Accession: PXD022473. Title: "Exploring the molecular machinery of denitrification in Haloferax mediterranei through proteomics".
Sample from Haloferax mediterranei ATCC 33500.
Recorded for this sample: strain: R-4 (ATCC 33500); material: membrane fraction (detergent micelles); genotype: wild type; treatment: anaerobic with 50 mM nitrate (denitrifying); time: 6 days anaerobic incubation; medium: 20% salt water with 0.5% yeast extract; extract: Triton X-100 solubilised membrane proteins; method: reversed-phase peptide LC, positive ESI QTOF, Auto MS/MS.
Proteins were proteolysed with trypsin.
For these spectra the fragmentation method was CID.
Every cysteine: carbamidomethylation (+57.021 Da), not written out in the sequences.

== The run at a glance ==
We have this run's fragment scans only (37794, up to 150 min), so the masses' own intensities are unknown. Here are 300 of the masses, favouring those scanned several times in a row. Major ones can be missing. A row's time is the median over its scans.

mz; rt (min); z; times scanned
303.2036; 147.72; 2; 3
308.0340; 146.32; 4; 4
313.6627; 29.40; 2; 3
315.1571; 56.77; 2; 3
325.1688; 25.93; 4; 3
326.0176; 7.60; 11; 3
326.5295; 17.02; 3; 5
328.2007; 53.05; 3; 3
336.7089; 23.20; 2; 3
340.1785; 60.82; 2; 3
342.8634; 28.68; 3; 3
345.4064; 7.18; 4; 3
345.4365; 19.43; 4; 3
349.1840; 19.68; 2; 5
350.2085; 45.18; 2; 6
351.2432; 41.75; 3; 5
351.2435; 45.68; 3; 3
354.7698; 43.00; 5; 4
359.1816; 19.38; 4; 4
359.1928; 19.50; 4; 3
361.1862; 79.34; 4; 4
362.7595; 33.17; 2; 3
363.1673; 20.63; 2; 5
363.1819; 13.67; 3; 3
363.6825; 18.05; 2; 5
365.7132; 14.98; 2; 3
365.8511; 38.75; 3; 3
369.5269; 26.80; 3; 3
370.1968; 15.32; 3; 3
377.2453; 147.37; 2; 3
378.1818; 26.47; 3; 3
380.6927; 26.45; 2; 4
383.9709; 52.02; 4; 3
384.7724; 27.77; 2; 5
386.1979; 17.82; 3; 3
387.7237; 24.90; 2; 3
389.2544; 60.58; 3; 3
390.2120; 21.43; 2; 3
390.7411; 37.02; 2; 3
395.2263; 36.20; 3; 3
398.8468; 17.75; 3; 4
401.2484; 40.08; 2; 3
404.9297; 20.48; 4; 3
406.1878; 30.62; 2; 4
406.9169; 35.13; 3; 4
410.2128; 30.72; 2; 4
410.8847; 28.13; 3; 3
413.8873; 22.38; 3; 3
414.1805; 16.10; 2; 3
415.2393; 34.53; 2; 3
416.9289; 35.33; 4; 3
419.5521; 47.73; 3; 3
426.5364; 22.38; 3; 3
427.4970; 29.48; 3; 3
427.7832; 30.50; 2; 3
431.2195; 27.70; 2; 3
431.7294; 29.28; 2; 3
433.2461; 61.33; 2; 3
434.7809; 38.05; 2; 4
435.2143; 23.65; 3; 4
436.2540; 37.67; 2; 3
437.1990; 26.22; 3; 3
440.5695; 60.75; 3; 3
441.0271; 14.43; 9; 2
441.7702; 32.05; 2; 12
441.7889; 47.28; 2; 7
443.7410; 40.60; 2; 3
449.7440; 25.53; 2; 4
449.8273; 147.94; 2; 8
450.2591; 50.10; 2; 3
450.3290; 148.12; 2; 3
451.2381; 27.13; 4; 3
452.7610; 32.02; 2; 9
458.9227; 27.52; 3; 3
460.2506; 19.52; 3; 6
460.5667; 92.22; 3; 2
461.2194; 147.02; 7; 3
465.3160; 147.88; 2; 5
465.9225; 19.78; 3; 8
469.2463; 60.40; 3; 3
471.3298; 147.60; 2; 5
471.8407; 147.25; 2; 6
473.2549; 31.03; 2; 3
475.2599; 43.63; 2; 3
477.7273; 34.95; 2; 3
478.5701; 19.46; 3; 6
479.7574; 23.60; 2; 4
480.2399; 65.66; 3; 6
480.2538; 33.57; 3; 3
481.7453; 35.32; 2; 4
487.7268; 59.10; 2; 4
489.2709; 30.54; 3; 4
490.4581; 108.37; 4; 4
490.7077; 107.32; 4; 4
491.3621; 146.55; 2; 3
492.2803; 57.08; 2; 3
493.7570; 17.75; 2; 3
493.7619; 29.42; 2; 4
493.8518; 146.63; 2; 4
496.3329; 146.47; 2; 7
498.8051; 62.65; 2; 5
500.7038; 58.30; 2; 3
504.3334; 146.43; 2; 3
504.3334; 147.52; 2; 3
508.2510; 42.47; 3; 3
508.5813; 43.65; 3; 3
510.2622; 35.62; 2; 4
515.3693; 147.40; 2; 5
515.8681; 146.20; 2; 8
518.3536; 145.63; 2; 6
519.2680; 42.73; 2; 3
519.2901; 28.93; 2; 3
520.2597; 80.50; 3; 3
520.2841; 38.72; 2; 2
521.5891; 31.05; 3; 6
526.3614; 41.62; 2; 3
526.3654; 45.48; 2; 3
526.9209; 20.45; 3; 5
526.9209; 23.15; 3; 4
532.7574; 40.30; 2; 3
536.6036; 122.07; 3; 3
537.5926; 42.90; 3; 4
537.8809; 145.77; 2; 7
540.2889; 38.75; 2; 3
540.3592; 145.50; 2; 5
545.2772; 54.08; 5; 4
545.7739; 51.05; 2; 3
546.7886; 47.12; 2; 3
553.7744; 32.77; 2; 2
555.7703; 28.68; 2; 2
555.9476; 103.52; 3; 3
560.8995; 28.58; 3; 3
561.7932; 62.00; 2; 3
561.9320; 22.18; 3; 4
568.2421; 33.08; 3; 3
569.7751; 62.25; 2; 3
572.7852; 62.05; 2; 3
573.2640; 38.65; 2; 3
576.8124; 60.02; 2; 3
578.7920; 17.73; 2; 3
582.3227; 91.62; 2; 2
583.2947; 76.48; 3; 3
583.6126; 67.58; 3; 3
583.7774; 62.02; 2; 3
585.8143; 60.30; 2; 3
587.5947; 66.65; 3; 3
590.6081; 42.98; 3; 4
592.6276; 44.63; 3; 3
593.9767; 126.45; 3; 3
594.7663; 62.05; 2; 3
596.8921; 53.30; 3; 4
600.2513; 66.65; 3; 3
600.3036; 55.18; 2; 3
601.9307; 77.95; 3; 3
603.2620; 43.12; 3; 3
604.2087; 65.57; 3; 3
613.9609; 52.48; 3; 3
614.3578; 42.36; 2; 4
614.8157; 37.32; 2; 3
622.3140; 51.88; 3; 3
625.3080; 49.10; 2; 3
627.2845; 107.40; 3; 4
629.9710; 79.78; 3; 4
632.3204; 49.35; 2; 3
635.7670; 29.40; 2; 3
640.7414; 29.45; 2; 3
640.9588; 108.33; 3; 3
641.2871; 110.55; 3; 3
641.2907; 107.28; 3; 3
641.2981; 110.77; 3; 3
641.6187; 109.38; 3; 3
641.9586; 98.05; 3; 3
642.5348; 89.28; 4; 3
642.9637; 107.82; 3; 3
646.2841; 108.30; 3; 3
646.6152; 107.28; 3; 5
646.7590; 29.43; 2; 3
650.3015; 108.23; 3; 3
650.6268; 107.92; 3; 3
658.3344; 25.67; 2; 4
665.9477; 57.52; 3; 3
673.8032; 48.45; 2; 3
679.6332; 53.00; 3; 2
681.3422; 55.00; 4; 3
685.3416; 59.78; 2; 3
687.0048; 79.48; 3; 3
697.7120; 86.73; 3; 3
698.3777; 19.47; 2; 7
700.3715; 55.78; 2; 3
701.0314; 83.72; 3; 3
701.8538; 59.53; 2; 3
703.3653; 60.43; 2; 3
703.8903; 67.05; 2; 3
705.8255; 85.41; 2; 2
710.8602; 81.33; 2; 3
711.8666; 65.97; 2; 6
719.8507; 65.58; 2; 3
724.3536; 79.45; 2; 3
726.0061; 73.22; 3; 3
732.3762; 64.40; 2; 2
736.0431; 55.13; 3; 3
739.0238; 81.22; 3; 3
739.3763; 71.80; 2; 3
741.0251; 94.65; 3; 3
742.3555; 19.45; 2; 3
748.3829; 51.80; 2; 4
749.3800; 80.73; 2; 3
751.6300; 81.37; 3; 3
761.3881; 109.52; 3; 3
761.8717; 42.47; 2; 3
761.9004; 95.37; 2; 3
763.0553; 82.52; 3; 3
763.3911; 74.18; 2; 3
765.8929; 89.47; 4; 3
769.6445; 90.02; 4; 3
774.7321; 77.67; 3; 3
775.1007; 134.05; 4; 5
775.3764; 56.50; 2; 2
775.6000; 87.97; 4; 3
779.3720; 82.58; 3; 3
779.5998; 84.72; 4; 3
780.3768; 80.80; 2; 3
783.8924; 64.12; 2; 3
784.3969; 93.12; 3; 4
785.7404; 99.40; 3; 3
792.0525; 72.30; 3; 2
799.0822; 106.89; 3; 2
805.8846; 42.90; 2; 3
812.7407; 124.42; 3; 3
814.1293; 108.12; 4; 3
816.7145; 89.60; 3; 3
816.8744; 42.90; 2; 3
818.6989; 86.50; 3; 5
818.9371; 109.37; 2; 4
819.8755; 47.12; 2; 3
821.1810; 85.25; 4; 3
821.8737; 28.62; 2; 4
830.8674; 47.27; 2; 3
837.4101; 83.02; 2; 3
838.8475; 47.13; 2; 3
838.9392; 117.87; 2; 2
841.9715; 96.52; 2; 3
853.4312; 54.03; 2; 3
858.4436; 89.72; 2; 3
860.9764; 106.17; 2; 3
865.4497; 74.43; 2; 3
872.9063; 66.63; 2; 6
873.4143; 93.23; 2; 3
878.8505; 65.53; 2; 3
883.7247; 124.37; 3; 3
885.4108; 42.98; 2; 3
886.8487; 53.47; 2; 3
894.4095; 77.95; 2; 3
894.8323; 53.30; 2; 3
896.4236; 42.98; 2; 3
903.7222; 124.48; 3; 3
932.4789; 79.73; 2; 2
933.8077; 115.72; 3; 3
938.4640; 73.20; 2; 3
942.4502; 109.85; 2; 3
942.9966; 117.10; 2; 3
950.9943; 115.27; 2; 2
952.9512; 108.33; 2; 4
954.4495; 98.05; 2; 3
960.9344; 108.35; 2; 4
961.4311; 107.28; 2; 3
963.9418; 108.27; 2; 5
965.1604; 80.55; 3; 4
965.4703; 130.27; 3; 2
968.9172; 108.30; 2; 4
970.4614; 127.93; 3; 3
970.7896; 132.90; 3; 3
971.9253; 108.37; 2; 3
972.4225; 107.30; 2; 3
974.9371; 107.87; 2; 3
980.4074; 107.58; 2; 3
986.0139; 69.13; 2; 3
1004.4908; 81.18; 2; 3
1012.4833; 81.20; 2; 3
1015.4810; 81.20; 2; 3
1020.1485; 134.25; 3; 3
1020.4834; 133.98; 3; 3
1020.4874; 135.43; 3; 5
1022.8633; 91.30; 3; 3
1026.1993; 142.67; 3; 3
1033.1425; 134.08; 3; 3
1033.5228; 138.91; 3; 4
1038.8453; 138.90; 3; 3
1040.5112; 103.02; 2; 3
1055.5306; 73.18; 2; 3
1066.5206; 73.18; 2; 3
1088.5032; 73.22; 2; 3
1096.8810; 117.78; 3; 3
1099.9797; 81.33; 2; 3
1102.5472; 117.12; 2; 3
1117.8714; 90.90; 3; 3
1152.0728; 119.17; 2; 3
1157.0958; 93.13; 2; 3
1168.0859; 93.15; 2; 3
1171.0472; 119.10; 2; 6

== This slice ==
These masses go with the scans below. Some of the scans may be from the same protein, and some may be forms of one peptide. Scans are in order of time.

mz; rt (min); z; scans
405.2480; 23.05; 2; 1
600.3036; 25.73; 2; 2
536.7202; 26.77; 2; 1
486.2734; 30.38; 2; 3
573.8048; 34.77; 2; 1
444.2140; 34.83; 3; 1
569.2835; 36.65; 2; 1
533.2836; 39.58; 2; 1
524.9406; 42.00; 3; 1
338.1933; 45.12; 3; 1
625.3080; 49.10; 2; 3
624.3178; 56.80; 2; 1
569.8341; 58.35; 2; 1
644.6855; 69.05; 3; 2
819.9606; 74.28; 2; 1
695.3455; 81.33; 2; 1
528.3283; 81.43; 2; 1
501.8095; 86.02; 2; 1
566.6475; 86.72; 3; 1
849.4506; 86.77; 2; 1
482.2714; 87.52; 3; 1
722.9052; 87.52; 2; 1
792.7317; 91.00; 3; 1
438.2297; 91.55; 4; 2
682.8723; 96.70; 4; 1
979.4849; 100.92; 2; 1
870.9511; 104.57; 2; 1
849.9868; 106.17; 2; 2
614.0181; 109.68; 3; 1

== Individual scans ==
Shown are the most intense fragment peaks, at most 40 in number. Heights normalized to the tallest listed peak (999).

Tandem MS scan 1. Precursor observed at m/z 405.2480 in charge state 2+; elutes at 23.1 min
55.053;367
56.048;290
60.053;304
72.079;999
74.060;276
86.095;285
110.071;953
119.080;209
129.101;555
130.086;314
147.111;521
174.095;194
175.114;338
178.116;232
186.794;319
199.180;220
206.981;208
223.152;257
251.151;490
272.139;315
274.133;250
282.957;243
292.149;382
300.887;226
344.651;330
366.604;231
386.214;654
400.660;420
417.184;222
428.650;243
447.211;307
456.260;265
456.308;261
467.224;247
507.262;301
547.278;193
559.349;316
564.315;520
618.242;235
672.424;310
Match: HIEAIVK
Probability correct: 0.95
Not ruled out: -
Annotated peaks:
72.08 imm V
86.10 imm L/I
110.07 imm H
129.10 y1-H2O+
130.09 y1-NH3+
147.11 y1+
223.15 a2+
251.15 b2+
559.35 y5+
564.32 b5+
672.42 y6+

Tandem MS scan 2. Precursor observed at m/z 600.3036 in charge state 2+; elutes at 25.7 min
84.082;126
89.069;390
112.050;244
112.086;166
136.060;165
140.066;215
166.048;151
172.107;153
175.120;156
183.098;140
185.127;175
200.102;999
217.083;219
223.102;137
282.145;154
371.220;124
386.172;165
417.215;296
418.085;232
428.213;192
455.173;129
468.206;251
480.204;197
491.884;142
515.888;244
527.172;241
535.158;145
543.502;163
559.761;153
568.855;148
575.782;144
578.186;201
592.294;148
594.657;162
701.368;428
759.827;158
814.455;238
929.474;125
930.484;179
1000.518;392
Match: AQADLGQVGANR
Probability correct: 0.90
Not ruled out: -
Annotated peaks:
112.09 imm R-NH3
172.11 a2+
175.12 y1+
200.10 b2+
386.17 b4+
417.22 y4+
428.21 internal-QADL
701.37 y7+
814.46 y8+
929.47 y9+
1000.52 y10+

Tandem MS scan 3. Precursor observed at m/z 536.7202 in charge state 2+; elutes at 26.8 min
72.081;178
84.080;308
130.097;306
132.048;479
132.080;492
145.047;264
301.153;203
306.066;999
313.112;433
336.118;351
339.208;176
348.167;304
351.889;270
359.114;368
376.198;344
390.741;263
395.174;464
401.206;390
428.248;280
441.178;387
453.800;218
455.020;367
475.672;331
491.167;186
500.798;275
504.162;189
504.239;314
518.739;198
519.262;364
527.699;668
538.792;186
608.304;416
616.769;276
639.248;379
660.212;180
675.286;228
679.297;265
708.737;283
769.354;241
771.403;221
Match: none found

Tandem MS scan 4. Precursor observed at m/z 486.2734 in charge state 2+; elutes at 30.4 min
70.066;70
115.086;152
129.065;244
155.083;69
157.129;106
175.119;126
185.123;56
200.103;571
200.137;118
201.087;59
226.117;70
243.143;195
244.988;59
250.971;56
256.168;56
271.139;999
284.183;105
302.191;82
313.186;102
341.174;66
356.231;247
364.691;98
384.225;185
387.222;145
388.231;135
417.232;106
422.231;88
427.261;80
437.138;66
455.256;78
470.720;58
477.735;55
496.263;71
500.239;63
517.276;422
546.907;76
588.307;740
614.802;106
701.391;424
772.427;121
Match: GAAAIAEAAAR
Probability correct: 0.90
Not ruled out: -
Annotated peaks:
129.07 b2+
175.12 y1+
200.10 b3+
201.09 internal-AE
243.14 a4+
271.14 b4+
384.23 b5+
388.23 y4+
422.23 y9++
427.26 a6+
455.26 b6+
500.24 y5-NH3+
517.28 y5+
588.31 y6+
701.39 y7+
772.43 y8+

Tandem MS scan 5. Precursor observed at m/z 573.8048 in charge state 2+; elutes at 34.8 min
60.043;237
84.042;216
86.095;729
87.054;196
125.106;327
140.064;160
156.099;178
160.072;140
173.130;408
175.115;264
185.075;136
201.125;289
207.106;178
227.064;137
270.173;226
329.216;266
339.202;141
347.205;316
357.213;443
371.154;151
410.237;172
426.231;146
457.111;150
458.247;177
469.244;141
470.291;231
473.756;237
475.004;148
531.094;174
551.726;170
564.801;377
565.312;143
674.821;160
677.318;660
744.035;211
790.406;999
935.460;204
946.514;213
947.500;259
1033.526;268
Match: LSGVLSQDATR
Probability correct: 0.90
Not ruled out: -
Annotated peaks:
60.04 imm S
86.10 imm L/I
173.13 a2+
201.13 b2+
329.22 a4+
339.20 b4-H2O+
347.21 y3+
357.21 b4+
470.29 b5+
473.76 y9++
564.80 parent-H2O++
677.32 y6+
790.41 y7+
946.51 y9+
1033.53 y10+

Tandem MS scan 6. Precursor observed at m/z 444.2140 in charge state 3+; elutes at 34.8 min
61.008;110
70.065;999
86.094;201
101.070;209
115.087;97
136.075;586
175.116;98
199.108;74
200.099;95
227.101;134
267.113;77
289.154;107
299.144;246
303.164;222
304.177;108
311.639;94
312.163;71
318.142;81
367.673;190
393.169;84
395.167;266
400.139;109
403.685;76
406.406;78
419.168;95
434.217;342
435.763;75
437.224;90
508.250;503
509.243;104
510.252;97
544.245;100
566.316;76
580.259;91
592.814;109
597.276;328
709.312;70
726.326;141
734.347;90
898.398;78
Match: AAHDIPEYMQR
Probability correct: 0.99
Not ruled out: -
Annotated peaks:
70.07 imm P
86.09 imm L/I
101.07 imm Q
115.09 a2+
136.08 imm Y
175.12 y1+
199.11 internal-PE-CO
227.10 internal-PE
299.14 y4++
367.67 b7++
395.17 b4+
403.69 y6-NH3++
434.22 y3+
508.25 b5+
580.26 y4-NH3+
597.28 y4+
726.33 y5+
734.35 b7+

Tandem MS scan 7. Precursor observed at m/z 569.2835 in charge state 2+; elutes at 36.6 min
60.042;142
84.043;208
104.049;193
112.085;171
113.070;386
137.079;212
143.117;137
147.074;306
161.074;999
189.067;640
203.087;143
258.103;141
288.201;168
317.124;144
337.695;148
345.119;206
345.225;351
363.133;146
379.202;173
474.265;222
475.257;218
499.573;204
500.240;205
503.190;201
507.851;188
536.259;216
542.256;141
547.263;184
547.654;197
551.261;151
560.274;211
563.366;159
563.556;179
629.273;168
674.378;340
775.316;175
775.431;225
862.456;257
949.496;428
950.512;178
Match: GMSSTTVEGLR
Probability correct: 0.99
Not ruled out: -
Annotated peaks:
84.04 imm E-H2O
161.07 a2+
189.07 b2+
288.20 y2+
337.70 y6++
345.12 b4-H2O+
345.23 y3+
363.13 b4+
474.27 y4+
475.26 y9++
560.27 parent-H2O++
674.38 y6+
775.32 b8-H2O+
775.43 y7+
862.46 y8+
949.50 y9+

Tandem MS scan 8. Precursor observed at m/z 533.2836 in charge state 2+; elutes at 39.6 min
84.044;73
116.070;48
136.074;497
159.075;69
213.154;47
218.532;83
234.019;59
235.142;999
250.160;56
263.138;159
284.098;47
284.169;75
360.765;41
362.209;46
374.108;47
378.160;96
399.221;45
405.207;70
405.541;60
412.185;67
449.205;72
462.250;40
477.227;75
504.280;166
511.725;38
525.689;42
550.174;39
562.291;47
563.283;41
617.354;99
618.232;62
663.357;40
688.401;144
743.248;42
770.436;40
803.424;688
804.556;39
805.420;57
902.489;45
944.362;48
Match: YVDAIVTER
Probability correct: 0.99
Not ruled out: -
Annotated peaks:
84.04 imm E-H2O
136.07 imm Y
235.14 a2+
263.14 b2+
378.16 b3+
399.22 internal-VDAI
405.21 y3+
449.21 b4+
504.28 y4+
562.29 b5+
617.35 y5+
688.40 y6+
803.42 y7+
902.49 y8+

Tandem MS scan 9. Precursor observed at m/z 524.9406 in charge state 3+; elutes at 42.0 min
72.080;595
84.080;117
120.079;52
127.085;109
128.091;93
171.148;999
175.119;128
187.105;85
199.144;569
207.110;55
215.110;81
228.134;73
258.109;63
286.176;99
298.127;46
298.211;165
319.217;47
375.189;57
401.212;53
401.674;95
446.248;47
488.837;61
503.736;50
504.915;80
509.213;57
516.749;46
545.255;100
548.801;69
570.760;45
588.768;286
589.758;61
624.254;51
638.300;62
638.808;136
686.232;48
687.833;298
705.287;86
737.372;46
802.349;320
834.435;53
Match: VVVVSSTVPDHYDR
Probability correct: 0.99
Not ruled out: -
Annotated peaks:
72.08 imm V
171.15 a2+
175.12 y1+
199.14 b2+
286.18 internal-VVS
298.21 b3+
375.19 internal-VSST
401.67 y6++
545.26 y9++
588.77 y10++
638.30 y11++
687.83 y12++
705.29 y5+
737.37 y13++
802.35 y6+

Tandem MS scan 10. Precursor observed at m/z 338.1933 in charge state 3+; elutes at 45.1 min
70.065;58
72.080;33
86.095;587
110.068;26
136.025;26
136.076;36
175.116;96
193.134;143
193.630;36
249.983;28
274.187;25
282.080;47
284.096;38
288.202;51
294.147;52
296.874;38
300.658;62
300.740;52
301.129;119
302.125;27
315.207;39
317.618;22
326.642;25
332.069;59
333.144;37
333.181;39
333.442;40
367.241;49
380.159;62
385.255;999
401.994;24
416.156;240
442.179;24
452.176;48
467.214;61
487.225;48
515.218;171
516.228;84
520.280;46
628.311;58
Match: YHDVLPLR
Probability correct: 0.99
Not ruled out: -
Annotated peaks:
70.07 imm P
72.08 imm V
86.10 imm L/I
136.08 imm Y
175.12 y1+
193.13 y3++
288.20 y2+
301.13 b2+
385.26 y3+
416.16 b3+
515.22 b4+
628.31 b5+

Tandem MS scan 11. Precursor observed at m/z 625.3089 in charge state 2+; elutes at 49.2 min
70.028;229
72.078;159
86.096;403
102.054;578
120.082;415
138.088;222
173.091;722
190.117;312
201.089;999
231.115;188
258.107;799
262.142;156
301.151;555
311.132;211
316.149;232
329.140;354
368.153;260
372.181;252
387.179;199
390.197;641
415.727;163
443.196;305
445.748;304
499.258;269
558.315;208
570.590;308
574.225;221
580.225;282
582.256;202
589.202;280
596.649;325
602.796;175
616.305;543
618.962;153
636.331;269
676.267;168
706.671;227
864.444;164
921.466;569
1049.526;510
Match: AEGAGLDFVQDK
Probability correct: 0.99
Not ruled out: -
Annotated peaks:
72.08 imm V
86.10 imm L/I
102.05 imm E
120.08 imm F
173.09 a2+
201.09 b2+
258.11 b3+
262.14 y2+
301.15 a4+
311.13 b4-H2O+
329.14 b4+
368.15 b5-H2O+
372.18 y3-H2O+
390.20 y3+
499.26 b6+
616.31 parent-H2O++
636.33 y5+
864.44 y7+
921.47 y8+
1049.53 y10+

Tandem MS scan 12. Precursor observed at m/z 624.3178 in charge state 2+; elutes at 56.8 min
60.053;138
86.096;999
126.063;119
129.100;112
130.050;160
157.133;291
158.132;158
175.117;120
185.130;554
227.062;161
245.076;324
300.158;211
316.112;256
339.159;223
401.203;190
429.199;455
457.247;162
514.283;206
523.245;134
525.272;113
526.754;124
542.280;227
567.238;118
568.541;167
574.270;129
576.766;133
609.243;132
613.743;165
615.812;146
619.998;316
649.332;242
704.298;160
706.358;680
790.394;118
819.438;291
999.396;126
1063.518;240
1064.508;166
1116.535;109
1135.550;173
Match: IADEIGTMEIR
Probability correct: 0.99
Not ruled out: -
Annotated peaks:
86.10 imm L/I
157.13 a2+
175.12 y1+
185.13 b2+
245.08 internal-DE
300.16 b3+
401.20 a4+
429.20 b4+
523.25 y9-H2O++
542.28 b5+
615.81 parent-NH3++
649.33 y5+
706.36 y6+
819.44 y7+
1063.52 y9+
1116.54 y10-H2O+

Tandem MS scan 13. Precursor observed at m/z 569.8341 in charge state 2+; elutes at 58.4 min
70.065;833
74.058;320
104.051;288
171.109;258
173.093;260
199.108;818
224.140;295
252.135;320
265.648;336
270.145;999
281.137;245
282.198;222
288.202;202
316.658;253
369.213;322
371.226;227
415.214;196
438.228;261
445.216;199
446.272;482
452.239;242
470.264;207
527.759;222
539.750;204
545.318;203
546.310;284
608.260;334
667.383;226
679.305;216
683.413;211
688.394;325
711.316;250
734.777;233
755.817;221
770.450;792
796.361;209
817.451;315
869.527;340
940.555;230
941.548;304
Match: PTAVSLPNALR
Probability correct: 0.99
Not ruled out: -
Annotated peaks:
70.07 imm P
74.06 imm T
173.09 internal-TA
199.11 b2+
252.14 b3-H2O+
270.15 b3+
288.20 y2+
369.21 b4+
371.23 internal-AVSL
438.23 b5-H2O+
683.41 y6+
770.45 y7+
869.53 y8+
940.56 y9+

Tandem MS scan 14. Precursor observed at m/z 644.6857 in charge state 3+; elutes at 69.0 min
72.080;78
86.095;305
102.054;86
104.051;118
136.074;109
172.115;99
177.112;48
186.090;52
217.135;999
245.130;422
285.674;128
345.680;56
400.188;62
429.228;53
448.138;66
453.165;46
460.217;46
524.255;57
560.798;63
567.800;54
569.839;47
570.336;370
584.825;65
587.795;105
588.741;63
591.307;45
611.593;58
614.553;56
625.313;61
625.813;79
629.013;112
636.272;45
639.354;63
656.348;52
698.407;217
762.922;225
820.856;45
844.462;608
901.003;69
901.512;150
Match: MLYETRPTAVSLPNALR
Probability correct: 0.90
Not ruled out: -
Annotated peaks:
72.08 imm V
86.10 imm L/I
102.05 imm E
104.05 imm M
136.07 imm Y
217.14 a2+
245.13 b2+
285.67 y5++
569.84 y11++
570.34 y5+
625.31 b11++
625.81 b11++ iso1
698.41 y13++
762.92 y14++
844.46 y15++
901.00 y16++

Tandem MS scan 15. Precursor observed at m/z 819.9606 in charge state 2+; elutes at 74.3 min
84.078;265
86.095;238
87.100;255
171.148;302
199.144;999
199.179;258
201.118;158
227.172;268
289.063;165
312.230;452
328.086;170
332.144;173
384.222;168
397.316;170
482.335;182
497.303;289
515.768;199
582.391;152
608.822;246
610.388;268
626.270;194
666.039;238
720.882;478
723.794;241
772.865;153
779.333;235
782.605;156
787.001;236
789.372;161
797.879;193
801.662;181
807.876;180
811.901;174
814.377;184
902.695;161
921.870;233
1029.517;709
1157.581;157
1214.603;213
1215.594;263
Match: VVLLGGAPASDELIER
Probability correct: 0.90
Not ruled out: -
Annotated peaks:
86.10 imm L/I
171.15 a2+
199.14 b2+
312.23 b3+
482.34 b5+
610.39 b7+
720.88 y14++
1029.52 y9+
1157.58 y11+
1214.60 y12+

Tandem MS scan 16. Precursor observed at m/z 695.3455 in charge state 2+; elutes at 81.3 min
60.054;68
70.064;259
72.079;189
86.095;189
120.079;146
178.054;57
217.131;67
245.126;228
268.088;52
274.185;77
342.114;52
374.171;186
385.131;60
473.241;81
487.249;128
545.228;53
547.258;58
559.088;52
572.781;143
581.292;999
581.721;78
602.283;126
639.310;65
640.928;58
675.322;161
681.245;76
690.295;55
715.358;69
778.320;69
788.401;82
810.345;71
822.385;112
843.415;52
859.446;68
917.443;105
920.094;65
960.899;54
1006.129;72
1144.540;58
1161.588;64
Match: IDPFEIQGWER
Probability correct: 0.99
Not ruled out: -
Annotated peaks:
70.06 imm P
86.10 imm L/I
120.08 imm F
245.13 internal-PF
374.17 internal-PFE
473.24 b4+
547.26 y4+
572.78 y9-NH3++
581.29 y9++
602.28 b5+
675.32 y5+
715.36 b6+
788.40 y6+
843.42 b7+
917.44 y7+
1144.54 y9-NH3+
1161.59 y9+

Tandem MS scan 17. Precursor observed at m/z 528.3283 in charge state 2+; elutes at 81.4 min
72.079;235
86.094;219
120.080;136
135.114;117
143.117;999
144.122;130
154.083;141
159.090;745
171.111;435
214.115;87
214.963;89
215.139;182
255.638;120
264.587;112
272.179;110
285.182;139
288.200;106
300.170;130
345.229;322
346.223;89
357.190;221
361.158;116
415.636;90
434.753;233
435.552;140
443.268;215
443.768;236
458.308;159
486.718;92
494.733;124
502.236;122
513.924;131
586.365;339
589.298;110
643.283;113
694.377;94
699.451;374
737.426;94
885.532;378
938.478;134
Match: AVWLQLGIR
Probability correct: 0.90
Not ruled out: -
Annotated peaks:
72.08 imm V
86.09 imm L/I
143.12 a2+
159.09 imm W
171.11 b2+
288.20 y2+
300.17 internal-WL
345.23 y3+
357.19 b3+
434.75 y7-NH3++
443.27 y7++
443.77 y7++ iso1
458.31 y4+
586.37 y5+
699.45 y6+
885.53 y7+

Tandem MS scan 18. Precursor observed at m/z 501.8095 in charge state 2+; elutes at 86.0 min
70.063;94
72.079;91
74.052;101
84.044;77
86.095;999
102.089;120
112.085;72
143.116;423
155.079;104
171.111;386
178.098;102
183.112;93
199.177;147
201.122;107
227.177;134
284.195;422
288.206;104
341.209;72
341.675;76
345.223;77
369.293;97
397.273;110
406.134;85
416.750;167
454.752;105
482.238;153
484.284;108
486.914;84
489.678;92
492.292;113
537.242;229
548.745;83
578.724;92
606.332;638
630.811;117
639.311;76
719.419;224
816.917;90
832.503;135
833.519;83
Match: GILLNFGLR
Probability correct: 0.99
Not ruled out: -
Annotated peaks:
86.10 imm L/I
112.09 imm R-NH3
143.12 a2+
171.11 b2+
284.20 b3+
288.21 y2+
345.22 y3+
416.75 y7++
492.29 y4+
606.33 y5+
719.42 y6+
832.50 y7+

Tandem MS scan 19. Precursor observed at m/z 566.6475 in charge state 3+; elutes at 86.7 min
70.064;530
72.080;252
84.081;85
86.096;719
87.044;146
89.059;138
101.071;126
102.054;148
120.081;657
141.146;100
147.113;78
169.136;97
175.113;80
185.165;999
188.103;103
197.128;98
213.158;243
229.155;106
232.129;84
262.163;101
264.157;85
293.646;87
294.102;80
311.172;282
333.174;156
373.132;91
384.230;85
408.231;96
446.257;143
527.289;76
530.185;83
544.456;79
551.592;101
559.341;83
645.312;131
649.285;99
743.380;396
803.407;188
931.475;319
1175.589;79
Match: VIPVNPFQDEILGEK
Probability correct: 0.99
Not ruled out: -
Annotated peaks:
70.06 imm P
72.08 imm V
84.08 imm K-NH3
86.10 imm L/I
101.07 imm Q
102.05 imm E
120.08 imm F
147.11 y1+
185.17 a2+
197.13 internal-PV
213.16 b2+
311.17 internal-PVN
333.17 y3+
373.13 internal-QDE
446.26 y4+
559.34 y5+
645.31 y11++
743.38 y13++
803.41 y7+
931.48 y8+
1175.59 y10+

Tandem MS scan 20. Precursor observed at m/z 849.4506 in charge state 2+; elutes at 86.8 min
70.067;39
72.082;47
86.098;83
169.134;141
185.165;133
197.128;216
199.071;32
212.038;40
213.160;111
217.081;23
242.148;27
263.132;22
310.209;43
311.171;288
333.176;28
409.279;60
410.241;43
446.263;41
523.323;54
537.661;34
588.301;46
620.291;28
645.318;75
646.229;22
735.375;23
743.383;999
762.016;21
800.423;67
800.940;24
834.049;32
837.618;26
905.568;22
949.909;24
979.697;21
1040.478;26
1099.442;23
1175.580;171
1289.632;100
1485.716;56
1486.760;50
Same neutral mass as scan 19, in a different charge state and at about the same time. Shared peaks include scan 19's b2+, y3+, y4+, y10+, y11++ and y13++.
Match: VIPVNPFQDEILGEK
Probability correct: 0.90
Not ruled out: -
Annotated peaks:
70.07 imm P
72.08 imm V
86.10 imm L/I
169.13 internal-PV-CO
185.17 a2+
197.13 internal-PV
213.16 b2+
310.21 b3+
311.17 internal-PVN
333.18 y3+
409.28 b4+
446.26 y4+
523.32 b5+
588.30 y10++
645.32 y11++
743.38 y13++
1175.58 y10+
1289.63 y11+

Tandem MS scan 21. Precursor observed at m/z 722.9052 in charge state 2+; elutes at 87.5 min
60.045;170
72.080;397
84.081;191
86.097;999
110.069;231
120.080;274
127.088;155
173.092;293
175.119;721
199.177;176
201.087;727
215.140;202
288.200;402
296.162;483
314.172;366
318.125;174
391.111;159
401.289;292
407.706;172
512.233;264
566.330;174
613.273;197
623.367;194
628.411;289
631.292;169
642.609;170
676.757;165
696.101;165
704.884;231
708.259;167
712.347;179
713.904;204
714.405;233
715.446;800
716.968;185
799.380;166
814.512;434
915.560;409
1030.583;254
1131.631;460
Match: EALTDTVSNLILR
Probability correct: 0.99
Not ruled out: -
Annotated peaks:
60.05 imm S
72.08 imm V
86.10 imm L/I
173.09 a2+
175.12 y1+
201.09 b2+
215.14 internal-LT
288.20 y2+
296.16 b3-H2O+
314.17 b3+
401.29 y3+
512.23 b5-H2O+
566.33 y10++
613.27 b6-H2O+
628.41 y5+
631.29 b6+
712.35 b7-H2O+
713.90 parent-H2O++
714.41 parent-H2O++ iso1
715.45 y6+
799.38 b8-H2O+
814.51 y7+
915.56 y8+
1030.58 y9+
1131.63 y10+

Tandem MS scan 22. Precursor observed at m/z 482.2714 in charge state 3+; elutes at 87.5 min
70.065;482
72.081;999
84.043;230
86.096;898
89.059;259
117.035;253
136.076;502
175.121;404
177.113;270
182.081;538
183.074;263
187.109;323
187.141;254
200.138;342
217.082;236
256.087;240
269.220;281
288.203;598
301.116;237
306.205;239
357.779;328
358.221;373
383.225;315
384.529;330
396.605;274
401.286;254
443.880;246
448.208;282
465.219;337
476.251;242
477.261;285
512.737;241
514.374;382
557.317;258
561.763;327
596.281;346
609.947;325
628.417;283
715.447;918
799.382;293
The same neutral mass as scan 21, at another charge and at about the same time. Recurring here: scan 21's y1+, y2+, y3+, y5+ and y6+.
Match: EALTDTVSNLILR
Probability correct: 0.99
Not ruled out: -
Annotated peaks:
72.08 imm V
86.10 imm L/I
175.12 y1+
183.07 b2-H2O+
187.11 internal-VS
217.08 internal-TD
288.20 y2+
358.22 y6++
401.29 y3+
514.37 y4+
557.32 y10-H2O++
628.42 y5+
715.45 y6+
799.38 b8-H2O+

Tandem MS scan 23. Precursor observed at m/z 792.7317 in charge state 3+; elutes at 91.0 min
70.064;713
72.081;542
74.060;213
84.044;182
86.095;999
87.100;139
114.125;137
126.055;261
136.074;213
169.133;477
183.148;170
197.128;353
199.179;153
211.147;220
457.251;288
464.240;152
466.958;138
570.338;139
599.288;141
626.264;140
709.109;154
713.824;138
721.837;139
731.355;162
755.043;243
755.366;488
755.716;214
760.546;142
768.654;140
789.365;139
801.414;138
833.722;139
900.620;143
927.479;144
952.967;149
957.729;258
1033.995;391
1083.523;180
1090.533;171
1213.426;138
Match: IPVYDLVDEEIYYGHLPANR
Probability correct: 0.90
Not ruled out: -
Annotated peaks:
70.06 imm P
72.08 imm V
84.04 imm E-H2O
86.10 imm L/I
87.10 imm L/I iso1
136.07 imm Y
169.13 internal-PV-CO
183.15 a2+
197.13 internal-PV
211.15 b2+
457.25 y4+
464.24 y8++
570.34 y5+
731.36 y12++
927.48 y8+
1034.00 y17++
1083.52 y18++
1090.53 y9+

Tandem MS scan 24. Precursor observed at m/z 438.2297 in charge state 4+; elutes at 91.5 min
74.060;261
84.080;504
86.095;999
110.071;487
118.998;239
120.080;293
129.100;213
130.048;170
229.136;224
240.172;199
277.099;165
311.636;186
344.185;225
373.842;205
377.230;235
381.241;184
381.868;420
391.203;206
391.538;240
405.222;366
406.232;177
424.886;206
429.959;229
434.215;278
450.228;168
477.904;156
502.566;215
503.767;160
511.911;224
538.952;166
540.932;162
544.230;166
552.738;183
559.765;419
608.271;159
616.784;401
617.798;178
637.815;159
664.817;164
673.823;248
Match: no reliable match

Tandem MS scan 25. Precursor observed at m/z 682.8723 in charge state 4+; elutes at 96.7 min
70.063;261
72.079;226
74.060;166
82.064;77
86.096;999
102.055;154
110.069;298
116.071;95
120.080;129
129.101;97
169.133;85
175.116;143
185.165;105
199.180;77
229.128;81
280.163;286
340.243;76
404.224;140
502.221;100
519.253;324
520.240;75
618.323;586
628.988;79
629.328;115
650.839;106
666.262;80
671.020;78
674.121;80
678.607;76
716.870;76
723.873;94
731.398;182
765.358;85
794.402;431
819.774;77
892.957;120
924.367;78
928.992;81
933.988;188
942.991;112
Match: LQGHITAEALHEMGVPVTLIVDSAAR
Probability correct: 0.90
Not ruled out: -
Annotated peaks:
70.06 imm P
72.08 imm V
74.06 imm T
86.10 imm L/I
102.06 imm E
110.07 imm H
175.12 y1+
229.13 y2-NH3+
404.22 y4+
502.22 y5-NH3+
519.25 y5+
618.32 y6+
628.99 b18+++
629.33 b18+++ iso1
650.84 b12++
678.61 parent-NH3++++
731.40 y7+
794.40 b15++
933.99 b18-H2O++
942.99 b18++

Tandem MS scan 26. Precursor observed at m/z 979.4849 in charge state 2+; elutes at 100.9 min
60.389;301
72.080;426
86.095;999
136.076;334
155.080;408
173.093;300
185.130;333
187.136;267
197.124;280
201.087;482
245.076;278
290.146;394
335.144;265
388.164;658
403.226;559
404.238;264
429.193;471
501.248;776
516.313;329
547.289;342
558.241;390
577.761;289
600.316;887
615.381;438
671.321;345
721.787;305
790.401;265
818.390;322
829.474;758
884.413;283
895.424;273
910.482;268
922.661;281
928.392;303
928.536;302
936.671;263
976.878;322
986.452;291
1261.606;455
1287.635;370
Match: EALDELDDEVDVVLLDR
Probability correct: 0.99
Not ruled out: -
Annotated peaks:
72.08 imm V
86.10 imm L/I
173.09 a2+
201.09 b2+
245.08 internal-DE
290.15 y2+
403.23 y3+
429.19 b4+
516.31 y4+
558.24 b5+
615.38 y5+
671.32 b6+
829.47 y7+
928.54 y8+
1287.64 y11+

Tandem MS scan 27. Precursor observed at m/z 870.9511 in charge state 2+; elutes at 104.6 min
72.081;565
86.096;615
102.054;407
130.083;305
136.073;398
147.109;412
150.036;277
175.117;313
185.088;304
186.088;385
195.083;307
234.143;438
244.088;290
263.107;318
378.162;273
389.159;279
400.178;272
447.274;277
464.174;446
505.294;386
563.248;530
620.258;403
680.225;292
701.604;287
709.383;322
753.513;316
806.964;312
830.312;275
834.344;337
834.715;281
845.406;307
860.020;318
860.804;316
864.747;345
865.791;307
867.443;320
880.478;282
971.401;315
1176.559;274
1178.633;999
Match: NAYDVGIQDLFSLASK
Probability correct: 0.90
Not ruled out: -
Annotated peaks:
72.08 imm V
86.10 imm L/I
130.08 y1-NH3+
136.07 imm Y
147.11 y1+
186.09 b2+
234.14 y2+
378.16 internal-YDV
464.17 b4+
505.29 y5+
563.25 b5+
620.26 b6+
880.48 y8+
1178.63 y11+

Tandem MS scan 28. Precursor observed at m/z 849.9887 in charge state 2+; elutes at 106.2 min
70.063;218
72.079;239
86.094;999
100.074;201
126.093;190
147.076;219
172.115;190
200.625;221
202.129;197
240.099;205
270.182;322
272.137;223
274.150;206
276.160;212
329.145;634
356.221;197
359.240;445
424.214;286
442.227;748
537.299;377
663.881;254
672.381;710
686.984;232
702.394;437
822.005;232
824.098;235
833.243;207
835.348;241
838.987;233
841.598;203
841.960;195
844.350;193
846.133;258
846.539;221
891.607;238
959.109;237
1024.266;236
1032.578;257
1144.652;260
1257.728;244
Match: EQAILLTELTVELAR
Probability correct: 0.90
Not ruled out: -
Annotated peaks:
72.08 imm V
86.09 imm L/I
240.10 b2-H2O+
329.15 b3+
359.24 y3+
424.21 b4-H2O+
442.23 b4+
537.30 b5-H2O+
1144.65 y10+
1257.73 y11+

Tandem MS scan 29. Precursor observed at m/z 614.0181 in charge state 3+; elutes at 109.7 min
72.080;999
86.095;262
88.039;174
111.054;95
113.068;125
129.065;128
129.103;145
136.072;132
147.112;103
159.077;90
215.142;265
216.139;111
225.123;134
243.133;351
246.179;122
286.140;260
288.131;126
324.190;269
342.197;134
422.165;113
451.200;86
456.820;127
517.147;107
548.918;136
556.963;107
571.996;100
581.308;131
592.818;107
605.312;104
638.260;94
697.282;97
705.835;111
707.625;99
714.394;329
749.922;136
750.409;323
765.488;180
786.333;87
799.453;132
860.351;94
Match: ELVADFATDLGHVLLVK
Probability correct: 0.90
Not ruled out: -
Annotated peaks:
72.08 imm V
86.10 imm L/I
88.04 imm D
147.11 y1+
215.14 a2+
225.12 b2-H2O+
243.13 b2+
246.18 y2+
286.14 internal-VAD
324.19 b3-H2O+
342.20 b3+
714.39 y13++
749.92 y14++
765.49 y7+
799.45 y15++

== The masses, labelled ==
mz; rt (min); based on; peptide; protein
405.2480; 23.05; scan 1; HIEAIVK; Ribose 1,5-bisphosphate isomerase (I3R372)
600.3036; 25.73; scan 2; AQADLGQVGANR; Ribose 1,5-bisphosphate isomerase (I3R372)
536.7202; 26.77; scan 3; unknown; -
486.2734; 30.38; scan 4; GAAAIAEAAAR; Ribose 1,5-bisphosphate isomerase (I3R372)
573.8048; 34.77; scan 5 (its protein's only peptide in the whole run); LSGVLSQDATR; pepC (rests on one peptide)
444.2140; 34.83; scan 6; AAHDIPEYMQR; CoA-binding protein (I3R4Q0)
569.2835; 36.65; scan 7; GMSSTTVEGLR; Ribose 1,5-bisphosphate isomerase (I3R372)
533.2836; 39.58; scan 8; YVDAIVTER; Ribose 1,5-bisphosphate isomerase (I3R372)
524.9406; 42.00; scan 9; VVVVSSTVPDHYDR; iap
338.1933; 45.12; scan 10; YHDVLPLR; dapD
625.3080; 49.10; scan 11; AEGAGLDFVQDK; CoA-binding protein (I3R4Q0)
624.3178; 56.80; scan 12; IADEIGTMEIR; Ribose 1,5-bisphosphate isomerase (I3R372)
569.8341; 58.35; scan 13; PTAVSLPNALR; Ribose 1,5-bisphosphate isomerase (I3R372)
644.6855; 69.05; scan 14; MLYETRPTAVSLPNALR; Ribose 1,5-bisphosphate isomerase (I3R372)
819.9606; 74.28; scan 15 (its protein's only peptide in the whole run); VVLLGGAPASDELIER; menE (rests on one peptide)
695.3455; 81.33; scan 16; IDPFEIQGWER; iap
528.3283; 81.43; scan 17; AVWLQLGIR; CoA-binding protein (I3R4Q0)
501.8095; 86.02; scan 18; GILLNFGLR; dapD
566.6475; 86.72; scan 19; VIPVNPFQDEILGEK; CoA-binding protein (I3R4Q0)
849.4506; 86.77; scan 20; VIPVNPFQDEILGEK; CoA-binding protein (I3R4Q0)
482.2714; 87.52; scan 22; EALTDTVSNLILR; cheY
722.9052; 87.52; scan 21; EALTDTVSNLILR; cheY
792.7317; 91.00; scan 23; IPVYDLVDEEIYYGHLPANR; dapD
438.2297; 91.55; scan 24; unknown; -
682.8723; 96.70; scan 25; LQGHITAEALHEMGVPVTLIVDSAAR; Ribose 1,5-bisphosphate isomerase (I3R372)
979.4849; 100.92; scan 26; EALDELDDEVDVVLLDR; cheY
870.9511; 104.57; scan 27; NAYDVGIQDLFSLASK; cheY
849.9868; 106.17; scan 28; EQAILLTELTVELAR; iap
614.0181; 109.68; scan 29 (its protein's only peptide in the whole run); ELVADFATDLGHVLLVK; nnrD (rests on one peptide)

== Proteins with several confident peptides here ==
- Scans 1, 2, 4, 7, 8, 12, 13, 14 and 25: 9 peptides of Ribose 1,5-bisphosphate isomerase (HFX_0963, I3R372). These scans cover residues 12-33, 60-76, 81-91, 108-119, 148-154, 160-185 and 282-290 of its 317 residues.
- Scans 6, 11, 17, 19 and 20: 4 peptides of CoA-binding protein (HFX_1503, I3R4Q0). These scans cover residues 30-40, 45-59, 102-110 and 118-129 of its 140 residues.
- Scans 9, 16 and 28: 3 peptides of Carboxypeptidase Q (iap, I3R2R8). These scans cover residues 55-65, 113-126 and 387-401 of its 435 residues.
- Scans 10, 18 and 23: 3 peptides of 2,3,4,5-tetrahydropyridine-2,6-carboxylate N-succinyltransferase (dapD, I3R3L3). These scans cover residues 66-74, 86-93 and 214-233 of its 280 residues.
- Scans 21, 22, 26 and 27: 3 peptides of DNA-binding protein (cheY, I3R432). These scans cover residues 39-55 and 106-134 of its 196 residues.